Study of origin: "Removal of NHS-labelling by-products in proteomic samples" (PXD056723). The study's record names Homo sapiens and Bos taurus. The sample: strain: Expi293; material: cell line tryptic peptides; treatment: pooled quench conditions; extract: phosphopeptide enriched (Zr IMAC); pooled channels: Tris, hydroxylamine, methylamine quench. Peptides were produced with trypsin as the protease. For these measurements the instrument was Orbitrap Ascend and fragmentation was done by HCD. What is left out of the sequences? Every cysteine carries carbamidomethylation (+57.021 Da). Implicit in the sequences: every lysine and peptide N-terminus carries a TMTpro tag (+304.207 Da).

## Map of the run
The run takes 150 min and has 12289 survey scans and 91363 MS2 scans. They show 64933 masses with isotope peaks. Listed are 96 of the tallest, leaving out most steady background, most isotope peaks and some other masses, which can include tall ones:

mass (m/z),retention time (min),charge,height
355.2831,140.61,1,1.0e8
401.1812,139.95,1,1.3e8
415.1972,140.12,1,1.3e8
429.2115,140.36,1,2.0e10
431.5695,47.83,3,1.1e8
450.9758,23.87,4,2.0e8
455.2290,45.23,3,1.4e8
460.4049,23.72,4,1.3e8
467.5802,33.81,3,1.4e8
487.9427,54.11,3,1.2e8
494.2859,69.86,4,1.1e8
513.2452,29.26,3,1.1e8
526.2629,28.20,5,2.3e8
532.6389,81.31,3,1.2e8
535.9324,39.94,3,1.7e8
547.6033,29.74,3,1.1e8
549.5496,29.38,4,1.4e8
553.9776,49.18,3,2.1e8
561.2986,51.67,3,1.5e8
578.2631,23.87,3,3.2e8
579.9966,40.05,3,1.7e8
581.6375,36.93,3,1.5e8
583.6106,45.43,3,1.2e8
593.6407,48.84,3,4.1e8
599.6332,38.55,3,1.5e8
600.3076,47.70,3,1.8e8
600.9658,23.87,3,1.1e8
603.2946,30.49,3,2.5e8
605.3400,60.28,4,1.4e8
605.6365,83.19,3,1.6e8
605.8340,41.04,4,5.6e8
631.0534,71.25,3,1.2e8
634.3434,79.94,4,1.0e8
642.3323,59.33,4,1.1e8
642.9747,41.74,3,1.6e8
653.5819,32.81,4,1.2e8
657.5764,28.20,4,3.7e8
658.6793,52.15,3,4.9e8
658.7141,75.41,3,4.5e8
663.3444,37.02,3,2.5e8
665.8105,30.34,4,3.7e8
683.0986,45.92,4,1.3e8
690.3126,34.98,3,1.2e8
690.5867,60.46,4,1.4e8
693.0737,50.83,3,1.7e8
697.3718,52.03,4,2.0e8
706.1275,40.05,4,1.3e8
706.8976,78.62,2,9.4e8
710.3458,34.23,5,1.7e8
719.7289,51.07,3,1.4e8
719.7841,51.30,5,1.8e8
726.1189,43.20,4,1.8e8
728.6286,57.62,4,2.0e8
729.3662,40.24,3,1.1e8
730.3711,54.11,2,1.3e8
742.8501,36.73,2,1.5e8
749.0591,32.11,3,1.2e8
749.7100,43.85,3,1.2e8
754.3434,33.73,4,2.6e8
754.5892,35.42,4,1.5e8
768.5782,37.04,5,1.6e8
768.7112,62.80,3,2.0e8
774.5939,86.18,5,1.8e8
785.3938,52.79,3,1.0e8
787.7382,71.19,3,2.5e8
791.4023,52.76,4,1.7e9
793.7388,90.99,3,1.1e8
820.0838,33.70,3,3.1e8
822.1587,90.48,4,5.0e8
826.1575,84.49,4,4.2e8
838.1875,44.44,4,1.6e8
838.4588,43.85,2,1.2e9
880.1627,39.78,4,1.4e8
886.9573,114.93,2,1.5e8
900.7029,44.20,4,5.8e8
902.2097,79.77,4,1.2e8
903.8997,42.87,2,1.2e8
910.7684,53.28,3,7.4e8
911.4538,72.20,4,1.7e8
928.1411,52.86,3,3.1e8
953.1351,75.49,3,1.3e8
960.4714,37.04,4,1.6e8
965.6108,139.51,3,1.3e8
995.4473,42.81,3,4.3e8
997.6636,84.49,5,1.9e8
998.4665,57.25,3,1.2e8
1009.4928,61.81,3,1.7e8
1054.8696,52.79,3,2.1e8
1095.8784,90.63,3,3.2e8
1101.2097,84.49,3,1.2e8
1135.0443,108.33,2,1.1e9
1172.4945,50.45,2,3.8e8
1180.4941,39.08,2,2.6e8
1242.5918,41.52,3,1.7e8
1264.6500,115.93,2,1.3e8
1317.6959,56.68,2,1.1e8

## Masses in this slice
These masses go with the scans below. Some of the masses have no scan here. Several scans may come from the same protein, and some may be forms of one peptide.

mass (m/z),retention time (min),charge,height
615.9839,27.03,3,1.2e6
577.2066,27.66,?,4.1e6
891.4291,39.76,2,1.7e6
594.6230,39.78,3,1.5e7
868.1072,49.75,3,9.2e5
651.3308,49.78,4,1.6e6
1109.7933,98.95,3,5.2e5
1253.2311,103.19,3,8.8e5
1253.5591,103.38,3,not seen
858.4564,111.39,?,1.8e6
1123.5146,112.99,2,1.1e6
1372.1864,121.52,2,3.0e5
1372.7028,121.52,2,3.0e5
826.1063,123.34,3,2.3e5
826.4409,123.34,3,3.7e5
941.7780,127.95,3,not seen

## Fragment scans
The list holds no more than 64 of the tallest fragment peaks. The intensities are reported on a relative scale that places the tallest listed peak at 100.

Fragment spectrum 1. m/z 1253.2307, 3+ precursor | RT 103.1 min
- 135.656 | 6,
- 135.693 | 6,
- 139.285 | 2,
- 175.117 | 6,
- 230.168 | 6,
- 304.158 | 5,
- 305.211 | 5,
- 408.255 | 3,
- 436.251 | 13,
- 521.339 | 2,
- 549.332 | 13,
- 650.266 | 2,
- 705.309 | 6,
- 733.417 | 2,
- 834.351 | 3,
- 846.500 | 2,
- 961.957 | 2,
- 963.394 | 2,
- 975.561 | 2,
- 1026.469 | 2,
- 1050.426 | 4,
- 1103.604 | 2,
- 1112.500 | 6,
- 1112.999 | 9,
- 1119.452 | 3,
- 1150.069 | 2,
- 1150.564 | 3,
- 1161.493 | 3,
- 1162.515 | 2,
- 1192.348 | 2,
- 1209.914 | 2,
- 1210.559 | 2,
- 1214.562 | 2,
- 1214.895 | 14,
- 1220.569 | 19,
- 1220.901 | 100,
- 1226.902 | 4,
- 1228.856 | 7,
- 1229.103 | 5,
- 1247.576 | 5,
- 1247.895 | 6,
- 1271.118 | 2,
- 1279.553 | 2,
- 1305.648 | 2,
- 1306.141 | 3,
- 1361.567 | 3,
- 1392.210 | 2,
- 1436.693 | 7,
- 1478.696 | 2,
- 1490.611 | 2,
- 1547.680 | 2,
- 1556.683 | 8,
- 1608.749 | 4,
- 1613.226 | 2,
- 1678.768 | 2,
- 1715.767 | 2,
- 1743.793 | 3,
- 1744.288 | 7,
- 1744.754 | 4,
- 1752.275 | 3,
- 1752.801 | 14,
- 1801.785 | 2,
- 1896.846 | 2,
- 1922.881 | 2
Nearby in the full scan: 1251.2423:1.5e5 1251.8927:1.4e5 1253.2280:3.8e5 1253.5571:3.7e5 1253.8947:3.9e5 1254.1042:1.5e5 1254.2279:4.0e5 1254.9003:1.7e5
Ranking: {"MLPSLQESMDGDEKELES[Phospho]SEEGGSAEER": "almost certain"}
Fragment assignments:
mz,ion
175.117,y1
304.158,y2
705.309,y7
834.351,y8
963.394,y9
1050.426,y10
1161.493,y18++
436.251,b1
549.332,b2
733.417,b4
846.500,b5
1103.604,b7
1436.693,b10
1608.749,b12
1150.069,b15++
1271.118,b17++
1119.452,y11-H3PO4
1361.567,y13-H3PO4
1490.611,y14-H3PO4
961.957,y15-H3PO4++
1026.469,y16-H3PO4++
1112.500,y18-H3PO4++
1305.648,b18-H3PO4++
1678.768,b26-H3PO4++
408.255,a1
521.339,a2
1220.569,prec-H3PO4+++
305.211,cleaved tag
1112.999,y18-H3PO4++ isotope
1150.564,b15++ isotope
1306.141,b18-H3PO4++ isotope

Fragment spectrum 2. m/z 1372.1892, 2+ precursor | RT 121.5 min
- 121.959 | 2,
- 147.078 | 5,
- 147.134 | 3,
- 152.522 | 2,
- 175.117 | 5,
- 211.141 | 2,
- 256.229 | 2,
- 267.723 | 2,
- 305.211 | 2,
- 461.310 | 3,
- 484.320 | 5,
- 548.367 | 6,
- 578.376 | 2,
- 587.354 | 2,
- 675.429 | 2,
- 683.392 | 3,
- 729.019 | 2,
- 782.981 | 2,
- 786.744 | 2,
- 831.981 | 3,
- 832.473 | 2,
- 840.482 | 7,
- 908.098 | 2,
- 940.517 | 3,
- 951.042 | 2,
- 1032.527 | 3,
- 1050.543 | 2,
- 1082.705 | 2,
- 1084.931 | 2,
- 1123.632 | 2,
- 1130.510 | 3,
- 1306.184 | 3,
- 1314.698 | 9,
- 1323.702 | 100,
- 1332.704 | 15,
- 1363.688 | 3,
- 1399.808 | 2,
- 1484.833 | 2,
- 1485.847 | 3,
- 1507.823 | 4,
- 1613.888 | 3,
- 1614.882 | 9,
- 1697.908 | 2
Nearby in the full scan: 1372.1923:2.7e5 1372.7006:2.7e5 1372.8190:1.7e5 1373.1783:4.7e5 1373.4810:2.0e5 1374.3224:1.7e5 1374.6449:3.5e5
Ranking: {"RGS[Phospho]SGSVDETLFALPAASEPVIR": "about even", "RGSSGS[Phospho]VDETLFALPAASEPVIR": "less likely", "RGSS[Phospho]GSVDETLFALPAASEPVIR": "less likely"}
Fragment assignments, taking the likeliest candidate:
mz,ion
175.117,y1
484.320,y4
1123.632,y11
1484.833,y14
1613.888,y15
461.310,b1
1130.510,b8
683.392,y13-H2O++
587.354,b3-H3PO4
1032.527,b8-H3PO4
1363.688,prec-NH3++
305.211,cleaved tag
1485.847,y14 isotope

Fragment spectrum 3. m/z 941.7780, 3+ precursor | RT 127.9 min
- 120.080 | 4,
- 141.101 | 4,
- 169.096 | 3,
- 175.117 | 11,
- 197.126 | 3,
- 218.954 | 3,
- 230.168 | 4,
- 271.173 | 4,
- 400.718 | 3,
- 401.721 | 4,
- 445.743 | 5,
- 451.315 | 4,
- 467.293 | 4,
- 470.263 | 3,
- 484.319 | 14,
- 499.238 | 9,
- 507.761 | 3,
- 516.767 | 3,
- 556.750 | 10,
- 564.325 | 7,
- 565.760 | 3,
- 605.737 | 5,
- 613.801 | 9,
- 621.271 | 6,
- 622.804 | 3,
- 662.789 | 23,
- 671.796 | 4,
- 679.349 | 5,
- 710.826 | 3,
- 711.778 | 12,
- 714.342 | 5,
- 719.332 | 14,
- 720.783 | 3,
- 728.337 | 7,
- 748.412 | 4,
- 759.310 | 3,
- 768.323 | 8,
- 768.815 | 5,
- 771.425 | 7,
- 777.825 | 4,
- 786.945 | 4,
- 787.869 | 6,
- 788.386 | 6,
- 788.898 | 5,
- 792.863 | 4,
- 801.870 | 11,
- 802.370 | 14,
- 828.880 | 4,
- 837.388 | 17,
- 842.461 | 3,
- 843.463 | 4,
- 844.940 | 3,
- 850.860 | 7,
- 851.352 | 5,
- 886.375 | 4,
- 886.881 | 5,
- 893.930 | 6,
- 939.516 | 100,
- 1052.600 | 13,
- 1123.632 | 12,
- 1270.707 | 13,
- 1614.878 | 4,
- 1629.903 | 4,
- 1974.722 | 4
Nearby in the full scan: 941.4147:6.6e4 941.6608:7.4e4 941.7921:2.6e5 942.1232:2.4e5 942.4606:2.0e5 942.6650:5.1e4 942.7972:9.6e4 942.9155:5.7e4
Ranking: {"RGSS[Phospho]GS[Phospho]VDETLFALPAASEPVIR": "less likely", "RGS[Phospho]SGS[Phospho]VDETLFALPAASEPVIR": "less likely", "RGS[Phospho]S[Phospho]GSVDETLFALPAASEPVIR": "less likely"}
Fragment assignments, taking the likeliest candidate:
mz,ion
175.117,y1
484.319,y4
771.425,y7
842.461,y8
939.516,y9
470.263,y9++
1052.600,y10
1123.632,y11
1270.707,y12
605.737,b8++
720.783,b10++
850.860,b12++
886.375,b13++
271.173,y2-NH3
467.293,y4-NH3
499.238,b7-H3PO4++
556.750,b8-H3PO4++
621.271,b9-H3PO4++
671.796,b10-H3PO4++
711.778,b10-H2O++
728.337,b11-H3PO4++
768.323,b11-H2O++
768.815,b11-NH3++
801.870,b12-H3PO4++
837.388,b13-H3PO4++
893.930,b14-H3PO4++
141.101,PA-CO internal
169.096,PA internal
197.126,PV internal
120.080,immonium F
802.370,b12-H3PO4++ isotope
886.881,b13++ isotope

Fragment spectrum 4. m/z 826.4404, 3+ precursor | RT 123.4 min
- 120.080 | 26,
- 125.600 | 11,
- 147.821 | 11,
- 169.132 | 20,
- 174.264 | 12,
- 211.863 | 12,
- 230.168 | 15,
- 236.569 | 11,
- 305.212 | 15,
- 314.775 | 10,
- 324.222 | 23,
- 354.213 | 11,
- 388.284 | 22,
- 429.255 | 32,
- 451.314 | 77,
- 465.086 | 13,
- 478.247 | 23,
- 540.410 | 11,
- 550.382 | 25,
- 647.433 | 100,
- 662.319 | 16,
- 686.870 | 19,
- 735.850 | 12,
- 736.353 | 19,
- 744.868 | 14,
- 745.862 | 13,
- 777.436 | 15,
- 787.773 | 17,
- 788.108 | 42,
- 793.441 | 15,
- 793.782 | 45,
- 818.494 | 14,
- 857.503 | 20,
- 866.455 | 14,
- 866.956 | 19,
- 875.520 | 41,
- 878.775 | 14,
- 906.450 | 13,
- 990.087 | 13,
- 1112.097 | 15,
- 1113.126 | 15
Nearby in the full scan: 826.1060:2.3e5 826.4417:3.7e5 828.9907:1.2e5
Ranking: {"RLS[Phospho]VDGPMTFLGGNPVK picked at isotope +1": "highly likely"}
Fragment assignments:
mz,ion
451.314,y1
550.382,y2
647.433,y3
324.222,y3++
818.494,y5
875.520,y6
478.247,b5++
744.868,b10++
857.503,b5-H3PO4
429.255,b5-H3PO4++
662.319,b9-H2O++
735.850,b10-H2O++
736.353,b10-NH3++
866.455,b14-H3PO4++
906.450,b14-H2O++
793.441,prec-H3PO4+++
120.080,immonium F
305.212,cleaved tag
793.782,prec-H3PO4+++ isotope
866.956,b14-H3PO4++ isotope

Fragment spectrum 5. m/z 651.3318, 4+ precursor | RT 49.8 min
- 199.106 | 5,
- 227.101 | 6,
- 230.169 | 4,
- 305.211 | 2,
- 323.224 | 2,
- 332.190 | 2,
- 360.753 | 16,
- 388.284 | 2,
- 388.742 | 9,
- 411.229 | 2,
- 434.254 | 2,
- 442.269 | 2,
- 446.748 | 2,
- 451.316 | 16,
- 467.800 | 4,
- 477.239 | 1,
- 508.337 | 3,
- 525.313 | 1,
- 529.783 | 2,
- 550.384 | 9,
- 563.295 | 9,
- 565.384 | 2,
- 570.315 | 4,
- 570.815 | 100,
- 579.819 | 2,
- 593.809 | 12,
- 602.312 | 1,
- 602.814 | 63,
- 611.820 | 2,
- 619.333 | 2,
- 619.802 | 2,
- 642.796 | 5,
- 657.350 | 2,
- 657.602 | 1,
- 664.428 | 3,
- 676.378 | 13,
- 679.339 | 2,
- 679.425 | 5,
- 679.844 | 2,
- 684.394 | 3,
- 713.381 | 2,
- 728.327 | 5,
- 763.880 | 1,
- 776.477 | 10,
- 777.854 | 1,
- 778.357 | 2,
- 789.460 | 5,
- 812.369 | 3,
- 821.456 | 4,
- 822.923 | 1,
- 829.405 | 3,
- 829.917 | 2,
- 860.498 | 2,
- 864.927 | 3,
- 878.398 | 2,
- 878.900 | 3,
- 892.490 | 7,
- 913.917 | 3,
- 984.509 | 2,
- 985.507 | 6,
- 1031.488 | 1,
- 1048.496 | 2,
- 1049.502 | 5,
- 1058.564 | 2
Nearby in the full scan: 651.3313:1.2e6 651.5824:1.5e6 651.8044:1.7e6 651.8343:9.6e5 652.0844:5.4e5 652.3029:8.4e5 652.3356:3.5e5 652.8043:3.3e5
Ranking: {"HLEHAPS[Phospho]PSDVSNAPEVK": "highly likely"}
Fragment assignments:
mz,ion
451.316,y1
550.384,y2
679.425,y3
776.477,y4
388.742,y4++
442.269,b1
684.394,b3
821.456,b4
411.229,b4++
892.490,b5
446.748,b5++
728.327,b10++
777.854,b11++
878.398,b13++
913.917,b14++
1058.564,b7-H3PO4
529.783,b7-H3PO4++
679.339,b10-H3PO4++
812.369,b12-H2O++
829.405,b13-H3PO4++
864.927,b14-H3PO4++
305.211,cleaved tag
679.844,b10-H3PO4++ isotope
778.357,b11++ isotope
878.900,b13++ isotope

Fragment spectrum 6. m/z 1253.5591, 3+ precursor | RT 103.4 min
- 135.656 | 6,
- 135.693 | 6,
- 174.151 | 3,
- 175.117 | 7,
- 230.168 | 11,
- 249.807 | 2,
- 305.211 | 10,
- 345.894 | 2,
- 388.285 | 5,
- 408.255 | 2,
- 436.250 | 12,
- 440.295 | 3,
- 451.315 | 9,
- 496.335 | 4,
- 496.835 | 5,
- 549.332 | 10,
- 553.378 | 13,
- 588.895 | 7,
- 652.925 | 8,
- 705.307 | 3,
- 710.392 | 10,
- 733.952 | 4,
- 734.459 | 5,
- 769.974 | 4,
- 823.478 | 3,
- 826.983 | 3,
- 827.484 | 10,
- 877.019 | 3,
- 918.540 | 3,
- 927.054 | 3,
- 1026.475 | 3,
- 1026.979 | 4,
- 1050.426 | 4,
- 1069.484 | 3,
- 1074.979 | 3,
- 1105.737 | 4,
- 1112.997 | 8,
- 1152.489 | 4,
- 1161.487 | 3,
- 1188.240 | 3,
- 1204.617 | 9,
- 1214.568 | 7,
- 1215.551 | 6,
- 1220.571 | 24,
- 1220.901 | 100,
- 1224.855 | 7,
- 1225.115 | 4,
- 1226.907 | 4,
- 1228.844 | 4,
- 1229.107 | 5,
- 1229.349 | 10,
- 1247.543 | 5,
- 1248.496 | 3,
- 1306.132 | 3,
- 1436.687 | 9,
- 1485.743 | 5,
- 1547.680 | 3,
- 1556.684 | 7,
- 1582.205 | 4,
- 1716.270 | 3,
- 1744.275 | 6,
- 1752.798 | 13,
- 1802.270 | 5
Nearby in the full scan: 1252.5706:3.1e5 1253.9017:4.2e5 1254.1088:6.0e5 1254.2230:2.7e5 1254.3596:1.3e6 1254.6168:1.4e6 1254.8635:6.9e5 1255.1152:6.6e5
Ranking: {"MLPSLQESMDGDEKELES[Phospho]SEEGGSAEER picked at isotope +1": "more likely than not", "MLPSLQESMDGDEKELESS[Phospho]EEGGSAEER picked at isotope +1": "less likely"}
Fragment assignments, taking the likeliest candidate:
mz,ion
175.117,y1
705.307,y7
1050.426,y10
1161.487,y18++
436.250,b1
549.332,b2
1436.687,b10
1026.475,y16-H3PO4++
1152.489,y18-H2O++
408.255,a1
1220.571,prec-H3PO4+++
1247.543,prec-NH3+++
305.211,cleaved tag
1026.979,y16-H3PO4++ isotope
1220.901,prec-H3PO4+++ isotope

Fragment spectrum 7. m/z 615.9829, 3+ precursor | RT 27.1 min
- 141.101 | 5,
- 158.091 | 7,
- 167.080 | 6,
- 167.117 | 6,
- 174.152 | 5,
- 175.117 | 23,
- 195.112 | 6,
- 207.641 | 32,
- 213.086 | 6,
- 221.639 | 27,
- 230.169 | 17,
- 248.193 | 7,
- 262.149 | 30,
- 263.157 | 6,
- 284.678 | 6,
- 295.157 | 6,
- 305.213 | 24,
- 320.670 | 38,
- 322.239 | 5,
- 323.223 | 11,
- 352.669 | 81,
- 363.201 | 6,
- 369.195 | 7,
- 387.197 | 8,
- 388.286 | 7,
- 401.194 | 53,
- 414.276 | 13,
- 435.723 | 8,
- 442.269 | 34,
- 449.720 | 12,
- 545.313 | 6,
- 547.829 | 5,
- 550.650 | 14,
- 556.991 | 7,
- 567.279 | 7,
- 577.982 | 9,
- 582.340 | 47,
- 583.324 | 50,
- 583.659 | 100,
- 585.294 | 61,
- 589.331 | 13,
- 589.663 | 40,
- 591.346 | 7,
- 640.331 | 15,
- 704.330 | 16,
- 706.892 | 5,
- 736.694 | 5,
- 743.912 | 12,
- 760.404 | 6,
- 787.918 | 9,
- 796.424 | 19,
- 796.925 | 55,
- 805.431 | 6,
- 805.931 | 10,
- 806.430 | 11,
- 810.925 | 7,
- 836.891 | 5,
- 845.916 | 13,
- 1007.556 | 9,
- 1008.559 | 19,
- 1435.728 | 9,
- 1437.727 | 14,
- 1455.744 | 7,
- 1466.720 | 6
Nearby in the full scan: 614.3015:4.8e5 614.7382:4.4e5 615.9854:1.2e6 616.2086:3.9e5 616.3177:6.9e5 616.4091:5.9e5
Ranking: {"HKGYS[Phospho]PPESR": "more likely than not"}
Fragment assignments:
mz,ion
175.117,y1
262.149,y2
585.294,y5
442.269,b1
221.639,b1++
547.829,b4++
1455.744,b7
158.091,y1-NH3
567.279,y5-H2O
582.340,b5-H3PO4++
743.912,b8-H3PO4++
414.276,a1
583.324,prec-H3PO4+++
305.213,cleaved tag
583.659,prec-H3PO4+++ isotope

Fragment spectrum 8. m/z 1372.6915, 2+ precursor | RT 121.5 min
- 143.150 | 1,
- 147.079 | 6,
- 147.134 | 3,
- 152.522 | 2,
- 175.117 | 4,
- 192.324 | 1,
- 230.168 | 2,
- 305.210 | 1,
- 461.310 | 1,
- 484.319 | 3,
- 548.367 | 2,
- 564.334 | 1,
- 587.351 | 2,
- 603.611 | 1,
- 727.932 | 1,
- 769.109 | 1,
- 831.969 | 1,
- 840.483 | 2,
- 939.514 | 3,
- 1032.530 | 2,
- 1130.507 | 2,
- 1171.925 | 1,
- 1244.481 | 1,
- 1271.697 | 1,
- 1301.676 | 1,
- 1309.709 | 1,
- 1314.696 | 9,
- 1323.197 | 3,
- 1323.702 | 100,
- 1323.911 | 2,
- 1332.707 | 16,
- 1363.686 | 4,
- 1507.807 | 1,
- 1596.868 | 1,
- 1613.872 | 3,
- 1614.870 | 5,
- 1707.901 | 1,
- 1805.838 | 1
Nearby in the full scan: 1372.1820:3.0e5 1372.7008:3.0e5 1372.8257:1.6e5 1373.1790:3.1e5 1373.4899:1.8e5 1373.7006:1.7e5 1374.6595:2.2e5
Ranking: {"RGS[Phospho]SGSVDETLFALPAASEPVIR picked at isotope +1": "about even", "RGSSGS[Phospho]VDETLFALPAASEPVIR picked at isotope +1": "less likely", "RGSS[Phospho]GSVDETLFALPAASEPVIR picked at isotope +1": "less likely"}
Fragment assignments, taking the likeliest candidate:
mz,ion
175.117,y1
484.319,y4
939.514,y9
1613.872,y15
461.310,b1
1130.507,b8
587.351,b3-H3PO4
1032.530,b8-H3PO4
1323.197,prec-H3PO4++
1363.686,prec-NH3++
305.210,cleaved tag
1323.702,prec-H3PO4++ isotope
1614.870,y15 isotope

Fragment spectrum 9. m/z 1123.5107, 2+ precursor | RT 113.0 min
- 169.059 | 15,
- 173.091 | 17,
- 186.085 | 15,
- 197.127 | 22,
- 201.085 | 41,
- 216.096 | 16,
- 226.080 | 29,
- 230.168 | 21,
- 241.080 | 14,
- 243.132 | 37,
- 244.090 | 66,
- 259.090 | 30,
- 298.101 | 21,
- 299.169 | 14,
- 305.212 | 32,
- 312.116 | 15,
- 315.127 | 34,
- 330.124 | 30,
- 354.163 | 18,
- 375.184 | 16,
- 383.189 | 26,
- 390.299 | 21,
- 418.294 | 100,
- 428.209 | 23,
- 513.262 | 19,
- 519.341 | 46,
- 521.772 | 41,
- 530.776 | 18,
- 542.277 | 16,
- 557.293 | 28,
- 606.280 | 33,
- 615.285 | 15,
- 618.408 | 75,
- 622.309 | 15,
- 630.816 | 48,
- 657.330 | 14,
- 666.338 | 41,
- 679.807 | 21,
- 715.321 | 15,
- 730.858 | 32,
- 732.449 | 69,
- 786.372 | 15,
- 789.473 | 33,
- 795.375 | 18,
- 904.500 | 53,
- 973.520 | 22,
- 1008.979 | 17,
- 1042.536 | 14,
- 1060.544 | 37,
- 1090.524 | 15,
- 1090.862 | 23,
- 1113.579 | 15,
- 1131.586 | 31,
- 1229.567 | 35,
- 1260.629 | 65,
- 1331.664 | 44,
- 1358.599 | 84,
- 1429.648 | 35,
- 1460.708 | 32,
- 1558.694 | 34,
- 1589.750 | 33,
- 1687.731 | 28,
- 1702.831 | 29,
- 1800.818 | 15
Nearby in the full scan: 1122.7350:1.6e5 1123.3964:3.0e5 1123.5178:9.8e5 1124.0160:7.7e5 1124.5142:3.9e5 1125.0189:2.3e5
Ranking: {"ITVNGDS[Phospho]SAEAEELANEI": "highly likely", "ITVNGDSS[Phospho]AEAEELANEI": "less likely"}
Fragment assignments, taking the likeliest candidate:
mz,ion
375.184,y3
418.294,b1
519.341,b2
618.408,b3
732.449,b4
789.473,b5
904.500,b6
1229.567,b9
1358.599,b10
1429.648,b11
1558.694,b12
1687.731,b13
1800.818,b14
243.132,y2-H2O
428.209,y4-H2O
542.277,y5-NH3
973.520,b7-H3PO4
1060.544,b8-H3PO4
1131.586,b9-H3PO4
1260.629,b10-H3PO4
1331.664,b11-H3PO4
1460.708,b12-H3PO4
1589.750,b13-H3PO4
1702.831,b14-H3PO4
390.299,a1
173.091,AE-CO internal
186.085,AN internal
201.085,AE internal
216.096,NE-CO internal
226.080,NE-H2O internal
241.080,EE-H2O internal
244.090,NE internal
259.090,EE internal
299.169,LAN internal
312.116,EAE-H2O internal
315.127,ANE internal
330.124,EAE internal
305.212,cleaved tag

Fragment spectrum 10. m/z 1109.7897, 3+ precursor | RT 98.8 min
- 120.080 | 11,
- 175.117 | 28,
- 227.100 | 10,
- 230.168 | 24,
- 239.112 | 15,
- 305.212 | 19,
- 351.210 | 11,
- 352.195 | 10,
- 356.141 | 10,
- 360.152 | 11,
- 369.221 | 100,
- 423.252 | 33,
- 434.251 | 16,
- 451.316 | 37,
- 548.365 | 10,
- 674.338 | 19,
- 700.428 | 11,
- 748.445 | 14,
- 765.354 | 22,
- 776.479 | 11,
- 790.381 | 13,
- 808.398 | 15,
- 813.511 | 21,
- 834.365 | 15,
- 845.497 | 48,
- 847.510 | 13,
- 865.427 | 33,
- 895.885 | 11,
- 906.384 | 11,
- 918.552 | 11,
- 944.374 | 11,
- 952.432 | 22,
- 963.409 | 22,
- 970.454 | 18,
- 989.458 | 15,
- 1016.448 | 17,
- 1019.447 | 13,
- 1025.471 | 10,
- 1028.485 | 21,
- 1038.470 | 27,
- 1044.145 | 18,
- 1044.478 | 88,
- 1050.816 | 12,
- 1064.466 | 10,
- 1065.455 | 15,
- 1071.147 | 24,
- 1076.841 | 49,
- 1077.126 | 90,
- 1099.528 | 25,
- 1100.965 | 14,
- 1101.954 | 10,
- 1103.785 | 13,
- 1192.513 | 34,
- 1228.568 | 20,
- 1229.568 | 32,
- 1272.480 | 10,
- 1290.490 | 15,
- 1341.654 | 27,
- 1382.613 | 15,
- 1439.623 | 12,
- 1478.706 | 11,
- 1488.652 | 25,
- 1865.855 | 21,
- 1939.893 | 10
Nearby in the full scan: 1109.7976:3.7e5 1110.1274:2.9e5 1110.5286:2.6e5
Ranking: no confident match

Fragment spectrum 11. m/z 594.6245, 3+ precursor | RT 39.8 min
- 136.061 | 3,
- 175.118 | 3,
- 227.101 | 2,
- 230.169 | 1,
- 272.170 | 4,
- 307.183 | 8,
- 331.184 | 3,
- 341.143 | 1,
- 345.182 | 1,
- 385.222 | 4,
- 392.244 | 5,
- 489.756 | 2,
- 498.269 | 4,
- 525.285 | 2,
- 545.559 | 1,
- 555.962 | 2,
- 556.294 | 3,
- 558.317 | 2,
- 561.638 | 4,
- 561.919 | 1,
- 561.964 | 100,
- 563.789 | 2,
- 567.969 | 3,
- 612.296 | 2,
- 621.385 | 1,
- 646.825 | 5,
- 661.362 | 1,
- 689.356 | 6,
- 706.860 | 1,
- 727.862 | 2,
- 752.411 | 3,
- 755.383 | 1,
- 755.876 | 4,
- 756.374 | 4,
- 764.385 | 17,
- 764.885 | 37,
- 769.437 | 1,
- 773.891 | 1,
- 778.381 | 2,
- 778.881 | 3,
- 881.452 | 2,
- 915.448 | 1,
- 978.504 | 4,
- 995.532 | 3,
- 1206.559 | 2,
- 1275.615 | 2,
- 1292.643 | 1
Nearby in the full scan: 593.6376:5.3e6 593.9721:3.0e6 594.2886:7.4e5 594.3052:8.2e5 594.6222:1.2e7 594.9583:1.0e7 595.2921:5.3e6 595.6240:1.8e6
Ranking: {"SPS[Phospho]MPENLNRPR": "almost certain"}
Fragment assignments:
mz,ion
175.118,y1
272.170,y2
769.437,y6
385.222,y6++
995.532,y8
498.269,y8++
563.789,y9++
392.244,b1
525.285,y4-NH3
752.411,y6-NH3
881.452,y7-NH3
978.504,y8-NH3
489.756,y8-NH3++
1292.643,y11-H3PO4
646.825,y11-H3PO4++
558.317,b3-H3PO4
689.356,b4-H3PO4
915.448,b6-H3PO4
706.860,b10-H3PO4++
755.383,b11-H3PO4++
561.964,prec-H3PO4+++
227.101,PE internal
341.143,PEN internal

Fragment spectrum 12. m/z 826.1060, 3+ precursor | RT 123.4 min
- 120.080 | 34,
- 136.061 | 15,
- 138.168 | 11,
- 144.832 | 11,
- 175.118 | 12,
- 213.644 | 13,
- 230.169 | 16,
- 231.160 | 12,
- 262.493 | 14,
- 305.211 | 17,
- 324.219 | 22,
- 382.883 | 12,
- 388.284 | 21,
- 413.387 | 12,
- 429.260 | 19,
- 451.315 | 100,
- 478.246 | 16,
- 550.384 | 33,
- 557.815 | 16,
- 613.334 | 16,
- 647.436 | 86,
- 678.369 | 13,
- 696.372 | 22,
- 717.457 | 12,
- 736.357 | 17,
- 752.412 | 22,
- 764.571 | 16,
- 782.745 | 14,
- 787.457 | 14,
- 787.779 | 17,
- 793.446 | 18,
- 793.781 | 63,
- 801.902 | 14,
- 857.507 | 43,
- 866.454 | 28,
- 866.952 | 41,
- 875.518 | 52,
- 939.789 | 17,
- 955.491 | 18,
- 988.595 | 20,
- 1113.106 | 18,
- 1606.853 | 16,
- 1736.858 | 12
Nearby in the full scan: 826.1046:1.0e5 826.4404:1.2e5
Ranking: {"RLS[Phospho]VDGPMTFLGGNPVK": "highly likely"}
Fragment assignments:
mz,ion
451.315,y1
550.384,y2
647.436,y3
324.219,y3++
875.518,y6
988.595,y7
231.160,b1++
955.491,b5
478.246,b5++
857.507,b5-H3PO4
429.260,b5-H3PO4++
736.357,b10-NH3++
752.412,b11-H3PO4++
866.454,b14-H3PO4++
793.446,prec-H3PO4+++
120.080,immonium F
305.211,cleaved tag
866.952,b14-H3PO4++ isotope

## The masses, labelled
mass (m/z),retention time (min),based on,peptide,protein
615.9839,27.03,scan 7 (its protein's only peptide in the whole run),HKGYS[Phospho]PPESR (uncertain),"TRIP12 (or a close relative), if the peptide is right (rests on one peptide)"
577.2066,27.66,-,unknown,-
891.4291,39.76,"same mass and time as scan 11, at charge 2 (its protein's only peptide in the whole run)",SPS[Phospho]MPENLNRPR,CDC25C (rests on one peptide)
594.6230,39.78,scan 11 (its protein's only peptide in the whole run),SPS[Phospho]MPENLNRPR,CDC25C (rests on one peptide)
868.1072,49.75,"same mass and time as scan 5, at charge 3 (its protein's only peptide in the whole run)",HLEHAPS[Phospho]PSDVSNAPEVK,KDM3A (rests on one peptide)
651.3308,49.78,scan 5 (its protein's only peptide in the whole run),HLEHAPS[Phospho]PSDVSNAPEVK,KDM3A (rests on one peptide)
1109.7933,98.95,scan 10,unknown,-
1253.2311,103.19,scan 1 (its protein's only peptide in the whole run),MLPSLQESMDGDEKELES[Phospho]SEEGGSAEER,C17orf75 (rests on one peptide)
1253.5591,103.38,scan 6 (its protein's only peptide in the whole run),MLPSLQESMDGDEKELES[Phospho]SEEGGSAEER picked at isotope +1 (site uncertain),C17orf75 (rests on one peptide)
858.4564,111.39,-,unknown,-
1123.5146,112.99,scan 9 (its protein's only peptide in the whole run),ITVNGDS[Phospho]SAEAEELANEI (site uncertain),NAA15 (rests on one peptide)
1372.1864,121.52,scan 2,RGS[Phospho]SGSVDETLFALPAASEPVIR (site uncertain),RTN4
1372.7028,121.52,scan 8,RGS[Phospho]SGSVDETLFALPAASEPVIR picked at isotope +1 (site uncertain),RTN4
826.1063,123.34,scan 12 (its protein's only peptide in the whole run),RLS[Phospho]VDGPMTFLGGNPVK,SALL1 (rests on one peptide)
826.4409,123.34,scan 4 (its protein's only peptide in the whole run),RLS[Phospho]VDGPMTFLGGNPVK picked at isotope +1,SALL1 (rests on one peptide)
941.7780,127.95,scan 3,RGSS[Phospho]GS[Phospho]VDETLFALPAASEPVIR (site uncertain),RTN4